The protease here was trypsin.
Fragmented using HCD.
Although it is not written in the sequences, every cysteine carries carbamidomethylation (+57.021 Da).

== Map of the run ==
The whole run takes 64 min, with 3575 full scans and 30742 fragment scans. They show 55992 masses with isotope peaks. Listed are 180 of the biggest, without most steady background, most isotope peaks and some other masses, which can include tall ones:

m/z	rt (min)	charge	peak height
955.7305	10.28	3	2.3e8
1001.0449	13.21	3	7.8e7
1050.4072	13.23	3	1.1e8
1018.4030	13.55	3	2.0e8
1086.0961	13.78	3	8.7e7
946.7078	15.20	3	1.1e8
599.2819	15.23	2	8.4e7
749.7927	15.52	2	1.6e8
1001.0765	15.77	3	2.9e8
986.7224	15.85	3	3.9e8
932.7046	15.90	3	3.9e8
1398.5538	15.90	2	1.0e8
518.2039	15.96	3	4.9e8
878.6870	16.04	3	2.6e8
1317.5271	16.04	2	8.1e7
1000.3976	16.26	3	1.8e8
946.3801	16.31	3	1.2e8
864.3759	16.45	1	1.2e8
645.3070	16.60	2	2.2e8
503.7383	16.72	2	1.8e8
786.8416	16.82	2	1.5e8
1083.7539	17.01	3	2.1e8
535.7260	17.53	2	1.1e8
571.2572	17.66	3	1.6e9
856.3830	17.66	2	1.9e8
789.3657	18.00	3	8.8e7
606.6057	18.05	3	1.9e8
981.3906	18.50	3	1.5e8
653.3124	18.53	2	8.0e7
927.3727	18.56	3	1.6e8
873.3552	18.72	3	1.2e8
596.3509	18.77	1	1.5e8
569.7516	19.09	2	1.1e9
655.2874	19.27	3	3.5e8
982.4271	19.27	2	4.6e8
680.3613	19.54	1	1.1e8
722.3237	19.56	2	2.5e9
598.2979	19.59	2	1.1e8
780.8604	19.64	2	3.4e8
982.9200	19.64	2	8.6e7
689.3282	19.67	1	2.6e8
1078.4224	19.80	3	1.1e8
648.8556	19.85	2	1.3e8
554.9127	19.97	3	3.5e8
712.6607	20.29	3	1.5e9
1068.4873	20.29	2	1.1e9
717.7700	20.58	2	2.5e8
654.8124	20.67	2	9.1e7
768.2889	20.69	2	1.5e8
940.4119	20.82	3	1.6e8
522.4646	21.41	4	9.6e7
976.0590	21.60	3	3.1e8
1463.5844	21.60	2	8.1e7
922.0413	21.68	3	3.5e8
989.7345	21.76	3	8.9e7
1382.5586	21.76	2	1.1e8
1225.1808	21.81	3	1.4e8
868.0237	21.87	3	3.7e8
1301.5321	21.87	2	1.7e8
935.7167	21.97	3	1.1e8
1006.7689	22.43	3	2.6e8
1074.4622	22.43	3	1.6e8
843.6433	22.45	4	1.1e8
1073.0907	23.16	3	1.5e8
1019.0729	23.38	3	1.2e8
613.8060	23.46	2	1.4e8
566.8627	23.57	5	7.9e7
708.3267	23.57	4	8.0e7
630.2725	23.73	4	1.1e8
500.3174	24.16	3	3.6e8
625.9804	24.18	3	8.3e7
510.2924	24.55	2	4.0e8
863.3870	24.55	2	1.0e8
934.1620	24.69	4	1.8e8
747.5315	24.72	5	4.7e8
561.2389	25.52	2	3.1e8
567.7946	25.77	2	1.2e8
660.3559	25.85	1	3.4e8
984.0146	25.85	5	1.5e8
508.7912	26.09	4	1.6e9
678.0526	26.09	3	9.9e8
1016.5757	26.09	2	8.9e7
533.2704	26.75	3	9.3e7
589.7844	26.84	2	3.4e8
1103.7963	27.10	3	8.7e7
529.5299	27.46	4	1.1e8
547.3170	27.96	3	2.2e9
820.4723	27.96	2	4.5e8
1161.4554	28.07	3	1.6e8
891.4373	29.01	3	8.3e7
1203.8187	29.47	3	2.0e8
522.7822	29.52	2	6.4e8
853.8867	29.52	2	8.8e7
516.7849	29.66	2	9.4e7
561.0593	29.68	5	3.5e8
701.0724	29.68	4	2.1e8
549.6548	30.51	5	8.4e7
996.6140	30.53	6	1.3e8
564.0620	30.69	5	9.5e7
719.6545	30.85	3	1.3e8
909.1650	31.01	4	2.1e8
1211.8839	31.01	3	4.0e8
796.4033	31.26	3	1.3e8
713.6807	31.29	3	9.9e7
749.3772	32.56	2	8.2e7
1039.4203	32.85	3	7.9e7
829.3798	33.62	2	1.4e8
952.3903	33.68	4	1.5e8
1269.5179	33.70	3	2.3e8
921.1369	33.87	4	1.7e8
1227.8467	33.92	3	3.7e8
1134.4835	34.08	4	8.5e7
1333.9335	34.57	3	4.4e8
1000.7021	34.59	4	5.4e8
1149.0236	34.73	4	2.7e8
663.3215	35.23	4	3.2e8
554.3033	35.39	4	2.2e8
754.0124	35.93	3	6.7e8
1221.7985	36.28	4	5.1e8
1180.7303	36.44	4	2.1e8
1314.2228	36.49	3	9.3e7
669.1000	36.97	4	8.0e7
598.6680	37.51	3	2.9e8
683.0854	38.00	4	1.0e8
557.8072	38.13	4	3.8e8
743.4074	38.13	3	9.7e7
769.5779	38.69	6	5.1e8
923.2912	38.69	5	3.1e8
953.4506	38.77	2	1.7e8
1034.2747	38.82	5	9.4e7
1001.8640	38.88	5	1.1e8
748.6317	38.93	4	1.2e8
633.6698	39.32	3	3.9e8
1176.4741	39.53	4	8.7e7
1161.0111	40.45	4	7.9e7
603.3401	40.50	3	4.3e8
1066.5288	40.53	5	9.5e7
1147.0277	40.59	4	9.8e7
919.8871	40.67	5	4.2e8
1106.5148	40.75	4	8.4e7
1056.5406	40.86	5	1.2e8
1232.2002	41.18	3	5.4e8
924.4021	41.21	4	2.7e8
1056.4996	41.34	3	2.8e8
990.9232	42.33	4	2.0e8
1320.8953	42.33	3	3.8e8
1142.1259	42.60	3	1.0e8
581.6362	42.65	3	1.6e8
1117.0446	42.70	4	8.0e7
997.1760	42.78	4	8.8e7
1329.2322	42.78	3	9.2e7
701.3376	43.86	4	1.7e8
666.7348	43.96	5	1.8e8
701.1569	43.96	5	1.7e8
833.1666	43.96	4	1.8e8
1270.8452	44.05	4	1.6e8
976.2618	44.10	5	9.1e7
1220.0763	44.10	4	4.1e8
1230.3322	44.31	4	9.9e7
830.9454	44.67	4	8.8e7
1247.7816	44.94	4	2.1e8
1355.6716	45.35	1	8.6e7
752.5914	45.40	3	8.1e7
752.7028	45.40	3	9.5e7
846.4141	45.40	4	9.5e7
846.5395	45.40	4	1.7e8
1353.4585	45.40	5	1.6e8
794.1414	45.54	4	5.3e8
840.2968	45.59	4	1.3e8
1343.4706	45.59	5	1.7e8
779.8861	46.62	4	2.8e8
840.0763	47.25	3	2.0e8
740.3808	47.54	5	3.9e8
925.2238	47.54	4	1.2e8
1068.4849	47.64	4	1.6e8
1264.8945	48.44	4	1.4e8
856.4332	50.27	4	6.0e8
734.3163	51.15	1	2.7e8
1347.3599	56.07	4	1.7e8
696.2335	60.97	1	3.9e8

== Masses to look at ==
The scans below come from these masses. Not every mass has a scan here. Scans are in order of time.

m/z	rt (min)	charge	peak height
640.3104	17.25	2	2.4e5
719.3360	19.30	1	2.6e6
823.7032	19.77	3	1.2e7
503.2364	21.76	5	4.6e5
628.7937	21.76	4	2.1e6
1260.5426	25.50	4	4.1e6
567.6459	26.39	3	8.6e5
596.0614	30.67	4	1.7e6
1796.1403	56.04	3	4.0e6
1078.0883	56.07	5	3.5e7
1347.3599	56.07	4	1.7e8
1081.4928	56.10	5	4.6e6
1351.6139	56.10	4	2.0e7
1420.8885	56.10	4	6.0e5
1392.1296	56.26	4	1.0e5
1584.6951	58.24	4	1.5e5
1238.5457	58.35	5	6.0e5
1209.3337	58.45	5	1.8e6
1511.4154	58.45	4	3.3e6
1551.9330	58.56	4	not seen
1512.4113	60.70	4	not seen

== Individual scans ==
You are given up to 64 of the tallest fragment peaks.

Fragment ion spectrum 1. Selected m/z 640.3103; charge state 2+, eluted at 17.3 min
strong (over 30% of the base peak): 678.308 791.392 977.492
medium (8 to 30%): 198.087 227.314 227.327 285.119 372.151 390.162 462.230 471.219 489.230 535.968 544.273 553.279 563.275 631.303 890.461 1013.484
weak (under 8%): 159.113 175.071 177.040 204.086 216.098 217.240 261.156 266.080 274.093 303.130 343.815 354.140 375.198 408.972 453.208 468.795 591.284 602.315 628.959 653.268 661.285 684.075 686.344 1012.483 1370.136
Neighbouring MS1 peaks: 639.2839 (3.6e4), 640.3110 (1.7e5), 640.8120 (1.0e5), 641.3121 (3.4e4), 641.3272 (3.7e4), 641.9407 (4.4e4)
Peak identities: 977.492 -> y9, 285.119 -> b3-H2O, 372.151 -> b4-H2O, 631.303 -> precursor-H2O++, 890.461 -> y8, 390.162 -> b4, 198.087 -> b2-H2O, 216.098 -> b2, 303.130 -> b3
Best match: TNSSTSPSLETR
Estimated probability: 0.90

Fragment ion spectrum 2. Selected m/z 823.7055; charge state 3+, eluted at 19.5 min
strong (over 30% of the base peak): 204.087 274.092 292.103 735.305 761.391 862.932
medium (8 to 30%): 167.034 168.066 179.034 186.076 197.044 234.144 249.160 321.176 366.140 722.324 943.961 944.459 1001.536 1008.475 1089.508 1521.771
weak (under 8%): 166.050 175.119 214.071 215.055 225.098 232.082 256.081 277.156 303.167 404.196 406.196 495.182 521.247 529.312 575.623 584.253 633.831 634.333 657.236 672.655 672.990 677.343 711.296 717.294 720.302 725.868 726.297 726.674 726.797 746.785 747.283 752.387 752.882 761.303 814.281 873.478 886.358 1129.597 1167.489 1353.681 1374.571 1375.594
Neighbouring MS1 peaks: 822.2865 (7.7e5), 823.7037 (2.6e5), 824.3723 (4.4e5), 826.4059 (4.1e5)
Peak identities: 761.391 -> Y0++, 274.092 -> ox NeuAc-H2O, 204.087 -> ox HexNAc, 862.932 -> Y1++, 292.103 -> ox NeuAc, 186.076 -> ox HexNAc-H2O, 168.066 -> ox HexNAc-2H2O, 366.140 -> ox HexHexNAc, 1521.771 -> Y0, 1001.536 -> y10, 575.623 -> Y1+++, 1129.597 -> y11, 873.478 -> y9, 634.333 -> y12++ 13C, 657.236 -> ox HexHexNAcNeuAc, 175.119 -> y1, 633.831 -> y12++, 725.868 -> y14++, 225.098 -> internal-SH, 521.247 -> b5, 529.312 -> y5, 1353.681 -> y13, 677.343 -> y13++
Best match: APSHQQATTAGSPLR, carrying O-linked sugar of composition HexNAc1Hex1NeuAc2 (+947.323 Da) at an undetermined site
Estimated probability: 0.90

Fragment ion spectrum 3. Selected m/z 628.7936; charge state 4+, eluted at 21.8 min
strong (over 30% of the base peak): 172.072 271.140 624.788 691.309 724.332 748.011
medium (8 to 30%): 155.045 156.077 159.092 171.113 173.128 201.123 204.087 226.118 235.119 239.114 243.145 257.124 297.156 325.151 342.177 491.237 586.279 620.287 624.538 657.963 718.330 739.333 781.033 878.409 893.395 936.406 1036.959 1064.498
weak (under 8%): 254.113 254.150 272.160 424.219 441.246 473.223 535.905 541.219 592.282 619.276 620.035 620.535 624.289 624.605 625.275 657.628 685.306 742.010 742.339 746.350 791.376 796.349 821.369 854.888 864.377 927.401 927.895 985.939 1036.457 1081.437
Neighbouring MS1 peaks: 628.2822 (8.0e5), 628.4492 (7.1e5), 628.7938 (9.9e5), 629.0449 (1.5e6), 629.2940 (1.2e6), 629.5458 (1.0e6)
Peak identities: 172.072 -> b2, 748.011 -> y20+++, 724.332 -> y19+++, 691.309 -> y18+++, 271.140 -> b3, 624.788 -> precursor-NH3++++ 13C, 173.128 -> internal-VT-CO, 781.033 -> y21+++, 155.045 -> b2-NH3, 624.538 -> precursor-NH3++++, 156.077 -> y1, 171.113 -> internal-VA, 878.409 -> y8, 936.406 -> y16++, 491.237 -> y4, 325.151 -> b4-NH3, 243.145 -> a3, 257.124 -> y2, 342.177 -> b4, 235.119 -> internal-PH, 159.092 -> W immonium, 201.123 -> internal-VT, 239.114 -> y2-H2O, 1064.498 -> y9, 1036.959 -> y18++ 13C, 657.963 -> y17+++ 13C, 272.160 -> internal-AVT, 624.605 -> y16+++, 927.895 -> y16-NH3++, 791.376 -> y7, 624.289 -> precursor-H2O++++, 254.113 -> b3-NH3, 985.939 -> y17++, 657.628 -> y17+++, 254.150 -> internal-AVT-H2O, 441.246 -> b5, 927.401 -> y16-H2O++, 473.223 -> y4-H2O, 864.377 -> y14++, 424.219 -> b5-NH3, 592.282 -> y5, 1036.457 -> y18++
Best match: GNVAVTVSGHTCQHWSAQTPHTH
Estimated probability: 0.99

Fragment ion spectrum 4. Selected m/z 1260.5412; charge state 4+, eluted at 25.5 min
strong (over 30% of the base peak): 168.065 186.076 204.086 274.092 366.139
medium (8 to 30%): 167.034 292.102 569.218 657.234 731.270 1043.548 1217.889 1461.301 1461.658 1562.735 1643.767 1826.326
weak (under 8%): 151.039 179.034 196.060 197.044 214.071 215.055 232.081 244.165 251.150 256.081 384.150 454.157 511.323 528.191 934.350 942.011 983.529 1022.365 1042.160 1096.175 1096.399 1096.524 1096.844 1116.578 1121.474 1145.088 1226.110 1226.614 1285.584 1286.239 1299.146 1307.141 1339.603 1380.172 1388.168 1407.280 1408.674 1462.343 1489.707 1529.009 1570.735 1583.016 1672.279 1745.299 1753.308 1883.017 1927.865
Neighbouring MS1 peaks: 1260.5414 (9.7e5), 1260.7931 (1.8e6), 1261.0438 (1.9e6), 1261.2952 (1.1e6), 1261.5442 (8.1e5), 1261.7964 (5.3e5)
Peak identities: no ion series assigned
Best match: none found

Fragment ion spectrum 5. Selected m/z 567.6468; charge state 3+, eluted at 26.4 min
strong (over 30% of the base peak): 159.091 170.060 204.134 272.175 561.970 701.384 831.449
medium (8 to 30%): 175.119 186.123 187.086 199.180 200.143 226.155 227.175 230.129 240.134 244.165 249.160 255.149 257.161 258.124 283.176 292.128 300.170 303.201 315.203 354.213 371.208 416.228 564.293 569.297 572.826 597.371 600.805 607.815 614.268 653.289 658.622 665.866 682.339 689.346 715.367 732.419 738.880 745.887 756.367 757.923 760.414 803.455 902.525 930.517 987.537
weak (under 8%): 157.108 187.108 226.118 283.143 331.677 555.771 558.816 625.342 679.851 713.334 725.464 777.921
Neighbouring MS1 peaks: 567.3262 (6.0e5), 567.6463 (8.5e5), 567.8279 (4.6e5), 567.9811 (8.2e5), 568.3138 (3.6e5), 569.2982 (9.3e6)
Peak identities: 701.384 -> y12++, 159.091 -> W immonium, 272.175 -> a2, 561.970 -> precursor-NH3+++, 244.165 -> y2, 300.170 -> b2, 597.371 -> y6, 665.866 -> y11++, 757.923 -> y13++, 354.213 -> internal-QKP, 572.826 -> y10++, 226.155 -> y2-H2O, 283.176 -> internal-KPG, 257.161 -> internal-GKA, 315.203 -> y3, 371.208 -> b3, 725.464 -> y7, 777.921 -> b13++
Best match: WLAWYQQKPGKAPK
Estimated probability: 0.99

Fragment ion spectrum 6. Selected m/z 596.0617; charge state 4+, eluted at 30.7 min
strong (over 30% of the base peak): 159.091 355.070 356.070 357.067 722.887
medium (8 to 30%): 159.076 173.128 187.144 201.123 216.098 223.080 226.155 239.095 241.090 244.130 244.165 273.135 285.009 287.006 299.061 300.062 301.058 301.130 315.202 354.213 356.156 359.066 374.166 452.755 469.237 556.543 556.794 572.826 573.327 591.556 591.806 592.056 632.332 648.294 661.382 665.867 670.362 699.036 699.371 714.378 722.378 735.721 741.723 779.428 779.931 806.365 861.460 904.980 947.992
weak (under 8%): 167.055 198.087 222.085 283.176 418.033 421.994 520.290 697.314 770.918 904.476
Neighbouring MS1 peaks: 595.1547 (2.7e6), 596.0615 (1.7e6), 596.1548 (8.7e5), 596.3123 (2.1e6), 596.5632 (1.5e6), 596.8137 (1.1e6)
Peak identities: 722.887 -> y12++, 159.091 -> W immonium, 244.165 -> y2, 665.867 -> y11++, 699.371 -> y18+++ 13C, 591.806 -> precursor-NH3++++, 779.931 -> y13++ 13C, 573.327 -> y10++ 13C, 572.826 -> y10++, 159.076 -> b2, 947.992 -> y16++, 779.428 -> y13++, 632.332 -> y16+++, 592.056 -> precursor-NH3++++ 13C, 741.723 -> y19+++, 699.036 -> y18+++, 556.543 -> y19++++, 354.213 -> internal-QKP, 556.794 -> y19++++ 13C, 714.378 -> y12-NH3++, 356.156 -> b4-H2O, 904.980 -> y15++ 13C, 469.237 -> b5-H2O, 806.365 -> b8-H2O, 591.556 -> precursor-H2O++++, 374.166 -> b4, 226.155 -> y2-H2O, 315.202 -> y3, 283.176 -> internal-KPG, 770.918 -> y13-NH3++, 904.476 -> y15++
Best match: ASQSISSYLNWYQQKPGKAPK
Estimated probability: 0.99

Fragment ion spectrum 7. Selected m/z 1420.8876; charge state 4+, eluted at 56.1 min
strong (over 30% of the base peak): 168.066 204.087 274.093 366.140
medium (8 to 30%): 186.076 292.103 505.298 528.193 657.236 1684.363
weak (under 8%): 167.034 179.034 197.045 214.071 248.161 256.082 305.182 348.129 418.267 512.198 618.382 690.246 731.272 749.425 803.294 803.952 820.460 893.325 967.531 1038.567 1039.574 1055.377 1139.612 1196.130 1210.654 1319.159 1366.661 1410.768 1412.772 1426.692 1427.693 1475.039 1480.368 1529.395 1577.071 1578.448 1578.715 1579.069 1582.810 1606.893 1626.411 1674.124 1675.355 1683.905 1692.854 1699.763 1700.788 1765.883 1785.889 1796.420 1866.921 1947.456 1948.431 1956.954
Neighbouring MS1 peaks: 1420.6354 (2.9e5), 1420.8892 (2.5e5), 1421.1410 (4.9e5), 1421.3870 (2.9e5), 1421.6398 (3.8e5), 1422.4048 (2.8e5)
Peak identities: 366.140 -> ox HexHexNAc, 204.087 -> ox HexNAc, 168.066 -> ox HexNAc-2H2O, 186.076 -> ox HexNAc-H2O, 528.193 -> ox Hex2HexNAc, 505.298 -> y5, 967.531 -> y9, 1139.612 -> y11, 1692.854 -> Y1++, 1210.654 -> y12, 820.460 -> y8, 749.425 -> y7, 418.267 -> y4, 305.182 -> y3, 618.382 -> y6, 1606.893 -> y16, 1039.574 -> y10 13C, 1038.567 -> y10, 248.161 -> y2, 1410.768 -> y14, 1765.883 -> Y1+Fuc++, 512.198 -> ox HexHexNAcFuc, 803.952 -> y16++
Best match: QLAHQSNSTNIFFSPVSIATAFAMLSLGTK plus an N-glycan near 2499 Da; its composition is open
Estimated probability: 0.90

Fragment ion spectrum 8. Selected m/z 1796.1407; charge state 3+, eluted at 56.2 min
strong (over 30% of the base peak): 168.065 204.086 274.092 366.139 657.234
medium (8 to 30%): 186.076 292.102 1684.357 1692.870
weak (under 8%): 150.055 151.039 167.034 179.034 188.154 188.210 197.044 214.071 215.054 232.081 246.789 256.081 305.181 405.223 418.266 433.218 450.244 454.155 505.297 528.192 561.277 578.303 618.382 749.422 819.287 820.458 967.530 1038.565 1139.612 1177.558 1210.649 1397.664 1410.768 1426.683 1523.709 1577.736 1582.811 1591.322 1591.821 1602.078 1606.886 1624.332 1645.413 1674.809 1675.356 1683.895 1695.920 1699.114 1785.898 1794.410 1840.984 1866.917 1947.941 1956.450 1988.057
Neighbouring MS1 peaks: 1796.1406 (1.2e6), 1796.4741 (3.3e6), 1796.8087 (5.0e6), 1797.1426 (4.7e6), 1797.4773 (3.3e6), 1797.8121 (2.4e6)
Peak identities: 204.086 -> ox HexNAc, 366.139 -> ox HexHexNAc, 168.065 -> ox HexNAc-2H2O, 657.234 -> ox HexHexNAcNeuAc, 274.092 -> ox NeuAc-H2O, 186.076 -> ox HexNAc-H2O, 1692.870 -> Y1++, 292.102 -> ox NeuAc, 505.297 -> y5, 1606.886 -> y16, 528.192 -> ox Hex2HexNAc, 1210.649 -> y12, 1591.821 -> Y0++ 13C, 967.530 -> y9, 820.458 -> y8, 618.382 -> y6, 305.181 -> y3, 749.422 -> y7, 1956.450 -> Y4++, 1988.057 -> y19, 1139.612 -> y11, 418.266 -> y4, 561.277 -> b5-NH3, 1410.768 -> y14, 1794.410 -> Y2++, 1038.565 -> y10, 450.244 -> b4, 578.303 -> b5, 1840.984 -> y18, 1591.322 -> Y0++, 433.218 -> b4-NH3, 1177.558 -> b11-NH3
Best match: QLAHQSN(HexNAc4Hex5NeuAc2)STNIFFSPVSIATAFAMLSLGTK
Estimated probability: 0.90

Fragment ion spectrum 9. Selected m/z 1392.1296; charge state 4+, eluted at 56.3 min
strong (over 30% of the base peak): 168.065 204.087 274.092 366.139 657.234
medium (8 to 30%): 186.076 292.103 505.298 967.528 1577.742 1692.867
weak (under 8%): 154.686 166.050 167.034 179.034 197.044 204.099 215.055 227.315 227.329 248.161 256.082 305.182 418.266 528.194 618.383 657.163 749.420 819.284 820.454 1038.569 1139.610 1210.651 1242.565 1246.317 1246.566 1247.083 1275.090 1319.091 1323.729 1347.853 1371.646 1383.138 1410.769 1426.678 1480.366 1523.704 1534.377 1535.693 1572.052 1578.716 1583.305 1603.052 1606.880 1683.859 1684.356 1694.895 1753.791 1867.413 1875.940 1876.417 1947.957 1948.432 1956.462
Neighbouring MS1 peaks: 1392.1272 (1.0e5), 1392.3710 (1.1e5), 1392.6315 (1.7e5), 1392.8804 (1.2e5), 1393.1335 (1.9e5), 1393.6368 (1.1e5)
Peak identities: 204.087 -> ox HexNAc, 366.139 -> ox HexHexNAc, 274.092 -> ox NeuAc-H2O, 168.065 -> ox HexNAc-2H2O, 657.234 -> ox HexHexNAcNeuAc, 292.103 -> ox NeuAc, 186.076 -> ox HexNAc-H2O, 967.528 -> y9, 505.298 -> y5, 1692.867 -> Y1++, 820.454 -> y8, 1139.610 -> y11, 1038.569 -> y10, 528.194 -> ox Hex2HexNAc, 1210.651 -> y12, 749.420 -> y7, 248.161 -> y2, 418.266 -> y4, 305.182 -> y3, 618.383 -> y6, 1606.880 -> y16, 1410.769 -> y14, 1867.413 -> Y2+Fuc++, 1323.729 -> y13, 1956.462 -> Y4++
Best match: QLAHQSN(HexNAc4Hex7Fuc1NeuAc1)STNIFFSPVSIATAFAMLSLGTK
Estimated probability: 0.90

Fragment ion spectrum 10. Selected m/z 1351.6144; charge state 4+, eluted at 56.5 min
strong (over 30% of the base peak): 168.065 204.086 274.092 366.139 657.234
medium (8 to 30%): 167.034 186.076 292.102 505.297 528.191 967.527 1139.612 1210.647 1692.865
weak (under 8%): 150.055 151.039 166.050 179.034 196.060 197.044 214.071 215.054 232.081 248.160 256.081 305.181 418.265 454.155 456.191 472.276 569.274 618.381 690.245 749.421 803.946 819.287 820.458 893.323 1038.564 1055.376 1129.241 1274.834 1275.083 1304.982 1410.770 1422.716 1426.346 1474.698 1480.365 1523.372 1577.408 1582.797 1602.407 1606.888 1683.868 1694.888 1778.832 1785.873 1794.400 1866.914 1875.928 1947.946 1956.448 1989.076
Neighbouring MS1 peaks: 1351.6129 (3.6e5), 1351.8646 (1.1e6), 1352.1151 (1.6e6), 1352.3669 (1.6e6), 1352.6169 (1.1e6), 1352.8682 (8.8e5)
Peak identities: 204.086 -> ox HexNAc, 366.139 -> ox HexHexNAc, 274.092 -> ox NeuAc-H2O, 657.234 -> ox HexHexNAcNeuAc, 168.065 -> ox HexNAc-2H2O, 292.102 -> ox NeuAc, 186.076 -> ox HexNAc-H2O, 967.527 -> y9, 1692.865 -> Y1++, 505.297 -> y5, 1210.647 -> y12, 1139.612 -> y11, 528.191 -> ox Hex2HexNAc, 749.421 -> y7, 820.458 -> y8, 305.181 -> y3, 1038.564 -> y10, 418.265 -> y4, 618.381 -> y6, 1956.448 -> Y4++, 1606.888 -> y16, 248.160 -> y2, 1410.770 -> y14, 803.946 -> y16++, 1794.400 -> Y2++
Best match: QLAHQSNSTNIFFSPVSIATAFAMLSLGTK carrying about 2222 Da of N-glycan of unsettled composition
Estimated probability: 0.90

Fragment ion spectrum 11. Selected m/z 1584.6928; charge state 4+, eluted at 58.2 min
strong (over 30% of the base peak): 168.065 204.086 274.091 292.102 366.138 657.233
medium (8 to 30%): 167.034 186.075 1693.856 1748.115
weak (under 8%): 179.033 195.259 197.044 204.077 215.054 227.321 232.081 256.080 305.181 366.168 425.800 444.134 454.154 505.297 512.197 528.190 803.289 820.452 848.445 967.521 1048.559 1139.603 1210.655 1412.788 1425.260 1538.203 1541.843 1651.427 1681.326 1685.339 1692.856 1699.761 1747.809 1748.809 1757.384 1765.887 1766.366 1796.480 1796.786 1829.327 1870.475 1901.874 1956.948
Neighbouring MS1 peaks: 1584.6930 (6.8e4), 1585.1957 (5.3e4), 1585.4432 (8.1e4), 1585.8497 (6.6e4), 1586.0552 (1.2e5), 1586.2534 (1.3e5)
Peak identities: 366.138 -> ox HexHexNAc, 204.086 -> ox HexNAc, 274.091 -> ox NeuAc-H2O, 657.233 -> ox HexHexNAcNeuAc, 168.065 -> ox HexNAc-2H2O, 292.102 -> ox NeuAc, 186.075 -> ox HexNAc-H2O, 1692.856 -> Y1++, 528.190 -> ox Hex2HexNAc, 1210.655 -> y12, 505.297 -> y5, 967.521 -> y9, 1139.603 -> y11, 512.197 -> ox HexHexNAcFuc, 820.452 -> y8, 1765.887 -> Y1+Fuc++, 305.181 -> y3
Best match: QLAHQSNSTNIFFSPVSIATAFAMLSLGTK, glycosylated (about 3153 Da of glycan, composition uncertain), taking the precursor as the M+1 isotope peak
Estimated probability: 0.90

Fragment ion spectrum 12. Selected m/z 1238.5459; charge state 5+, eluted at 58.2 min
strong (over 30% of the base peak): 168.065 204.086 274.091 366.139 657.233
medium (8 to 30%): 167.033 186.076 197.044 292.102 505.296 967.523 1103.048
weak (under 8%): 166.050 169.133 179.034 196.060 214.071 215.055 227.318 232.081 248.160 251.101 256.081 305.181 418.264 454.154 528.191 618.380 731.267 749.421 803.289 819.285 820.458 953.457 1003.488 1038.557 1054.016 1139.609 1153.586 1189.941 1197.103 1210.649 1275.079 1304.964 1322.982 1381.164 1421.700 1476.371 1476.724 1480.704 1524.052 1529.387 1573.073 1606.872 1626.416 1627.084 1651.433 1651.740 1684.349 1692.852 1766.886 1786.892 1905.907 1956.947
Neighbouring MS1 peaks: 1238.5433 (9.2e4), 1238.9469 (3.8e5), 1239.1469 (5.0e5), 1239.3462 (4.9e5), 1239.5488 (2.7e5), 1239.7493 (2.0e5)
Peak identities: no ion series assigned
Best match: unknown

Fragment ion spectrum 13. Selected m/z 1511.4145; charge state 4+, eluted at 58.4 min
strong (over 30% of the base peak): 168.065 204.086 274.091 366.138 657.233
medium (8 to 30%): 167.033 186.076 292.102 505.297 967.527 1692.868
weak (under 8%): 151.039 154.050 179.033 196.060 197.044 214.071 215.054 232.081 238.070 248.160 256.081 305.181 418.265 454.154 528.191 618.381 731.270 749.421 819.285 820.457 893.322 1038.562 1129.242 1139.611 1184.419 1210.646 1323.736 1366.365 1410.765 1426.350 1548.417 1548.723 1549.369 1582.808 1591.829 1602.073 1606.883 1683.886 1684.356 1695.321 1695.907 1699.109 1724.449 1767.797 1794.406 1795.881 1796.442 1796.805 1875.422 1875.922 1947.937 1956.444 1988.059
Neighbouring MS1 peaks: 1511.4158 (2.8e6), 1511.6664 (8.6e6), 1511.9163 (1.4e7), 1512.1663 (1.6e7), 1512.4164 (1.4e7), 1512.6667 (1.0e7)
Peak identities: 204.086 -> ox HexNAc, 366.138 -> ox HexHexNAc, 274.091 -> ox NeuAc-H2O, 657.233 -> ox HexHexNAcNeuAc, 168.065 -> ox HexNAc-2H2O, 292.102 -> ox NeuAc, 186.076 -> ox HexNAc-H2O, 505.297 -> y5, 967.527 -> y9, 1692.868 -> Y1++, 1210.646 -> y12, 1139.611 -> y11, 749.421 -> y7, 820.457 -> y8, 305.181 -> y3, 528.191 -> ox Hex2HexNAc, 418.265 -> y4, 1038.562 -> y10, 618.381 -> y6, 1606.883 -> y16, 1875.922 -> Y3++ 13C, 1956.444 -> Y4++, 248.160 -> y2, 1410.765 -> y14, 1988.059 -> y19, 1323.736 -> y13, 1875.422 -> Y3++, 1794.406 -> Y2++
Best match: QLAHQSN(HexNAc5Hex6NeuAc3)STNIFFSPVSIATAFAMLSLGTK
Estimated probability: 0.90

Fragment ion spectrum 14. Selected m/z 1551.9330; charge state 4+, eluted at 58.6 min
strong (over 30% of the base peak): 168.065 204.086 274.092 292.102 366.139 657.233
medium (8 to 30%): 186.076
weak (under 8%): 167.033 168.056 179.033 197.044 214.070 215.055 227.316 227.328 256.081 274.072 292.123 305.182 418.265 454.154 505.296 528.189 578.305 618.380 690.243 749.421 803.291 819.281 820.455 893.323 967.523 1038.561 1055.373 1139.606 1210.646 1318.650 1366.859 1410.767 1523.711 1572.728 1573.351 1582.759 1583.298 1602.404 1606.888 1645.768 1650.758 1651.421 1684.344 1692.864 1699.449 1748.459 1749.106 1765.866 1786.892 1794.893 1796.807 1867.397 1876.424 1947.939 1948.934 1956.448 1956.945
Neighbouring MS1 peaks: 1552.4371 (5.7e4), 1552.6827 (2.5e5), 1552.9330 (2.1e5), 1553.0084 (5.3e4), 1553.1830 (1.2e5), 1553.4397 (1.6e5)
Peak identities: 204.086 -> ox HexNAc, 366.139 -> ox HexHexNAc, 274.092 -> ox NeuAc-H2O, 657.233 -> ox HexHexNAcNeuAc, 168.065 -> ox HexNAc-2H2O, 292.102 -> ox NeuAc, 186.076 -> ox HexNAc-H2O, 505.296 -> y5, 528.189 -> ox Hex2HexNAc, 967.523 -> y9, 1956.945 -> Y4++ 13C, 1692.864 -> Y1++, 1210.646 -> y12, 1038.561 -> y10, 305.182 -> y3, 820.455 -> y8, 418.265 -> y4, 749.421 -> y7, 1139.606 -> y11, 618.380 -> y6, 1606.888 -> y16, 1956.448 -> Y4++, 578.305 -> b5, 1410.767 -> y14
Best match: QLAHQSNSTNIFFSPVSIATAFAMLSLGTK, glycosylated (about 3023 Da of glycan, composition uncertain)
Estimated probability: 0.90

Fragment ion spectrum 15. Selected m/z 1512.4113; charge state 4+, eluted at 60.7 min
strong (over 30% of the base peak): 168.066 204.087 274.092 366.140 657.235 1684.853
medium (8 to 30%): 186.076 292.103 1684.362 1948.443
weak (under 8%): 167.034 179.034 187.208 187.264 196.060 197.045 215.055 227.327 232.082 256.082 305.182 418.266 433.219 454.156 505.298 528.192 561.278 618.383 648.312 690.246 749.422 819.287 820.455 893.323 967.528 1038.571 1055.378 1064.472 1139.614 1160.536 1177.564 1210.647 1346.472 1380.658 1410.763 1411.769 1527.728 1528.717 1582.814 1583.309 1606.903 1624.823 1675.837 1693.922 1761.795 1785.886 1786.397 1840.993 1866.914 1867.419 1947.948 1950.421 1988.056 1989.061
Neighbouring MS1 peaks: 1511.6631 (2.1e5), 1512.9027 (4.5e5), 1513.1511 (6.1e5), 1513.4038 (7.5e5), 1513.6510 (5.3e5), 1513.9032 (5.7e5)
Peak identities: no ion series assigned
Best match: no peptide assigned

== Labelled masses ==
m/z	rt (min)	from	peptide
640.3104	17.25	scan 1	TNSSTSPSLETR
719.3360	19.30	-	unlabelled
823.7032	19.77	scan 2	APSHQQATTAGSPLR with O-linked sugar of composition HexNAc1Hex1NeuAc2 (+947.323 Da) (unlocalised)
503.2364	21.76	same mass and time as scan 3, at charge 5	GNVAVTVSGHTCQHWSAQTPHTH
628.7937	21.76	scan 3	GNVAVTVSGHTCQHWSAQTPHTH
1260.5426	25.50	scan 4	unlabelled
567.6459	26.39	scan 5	WLAWYQQKPGKAPK
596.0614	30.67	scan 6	ASQSISSYLNWYQQKPGKAPK
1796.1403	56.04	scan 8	QLAHQSN(HexNAc4Hex5NeuAc2)STNIFFSPVSIATAFAMLSLGTK
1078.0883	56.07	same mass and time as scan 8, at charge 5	QLAHQSN(HexNAc4Hex5NeuAc2)STNIFFSPVSIATAFAMLSLGTK
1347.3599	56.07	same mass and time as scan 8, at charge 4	QLAHQSN(HexNAc4Hex5NeuAc2)STNIFFSPVSIATAFAMLSLGTK
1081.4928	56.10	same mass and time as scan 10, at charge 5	QLAHQSNSTNIFFSPVSIATAFAMLSLGTK with an N-glycan of about 2222 Da, composition not settled
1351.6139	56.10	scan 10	QLAHQSNSTNIFFSPVSIATAFAMLSLGTK, glycosylated (about 2222 Da of glycan, composition uncertain)
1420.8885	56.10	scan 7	QLAHQSNSTNIFFSPVSIATAFAMLSLGTK plus an N-glycan near 2499 Da; its composition is open
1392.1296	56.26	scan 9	QLAHQSN(HexNAc4Hex7Fuc1NeuAc1)STNIFFSPVSIATAFAMLSLGTK
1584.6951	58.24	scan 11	QLAHQSNSTNIFFSPVSIATAFAMLSLGTK carrying about 3153 Da of N-glycan of unsettled composition, taking the precursor as the M+1 isotope peak
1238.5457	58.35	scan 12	unlabelled
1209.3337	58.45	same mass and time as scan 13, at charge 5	QLAHQSN(HexNAc5Hex6NeuAc3)STNIFFSPVSIATAFAMLSLGTK
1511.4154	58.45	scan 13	QLAHQSN(HexNAc5Hex6NeuAc3)STNIFFSPVSIATAFAMLSLGTK
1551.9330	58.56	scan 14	QLAHQSNSTNIFFSPVSIATAFAMLSLGTK carrying about 3023 Da of N-glycan of unsettled composition
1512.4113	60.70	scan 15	unlabelled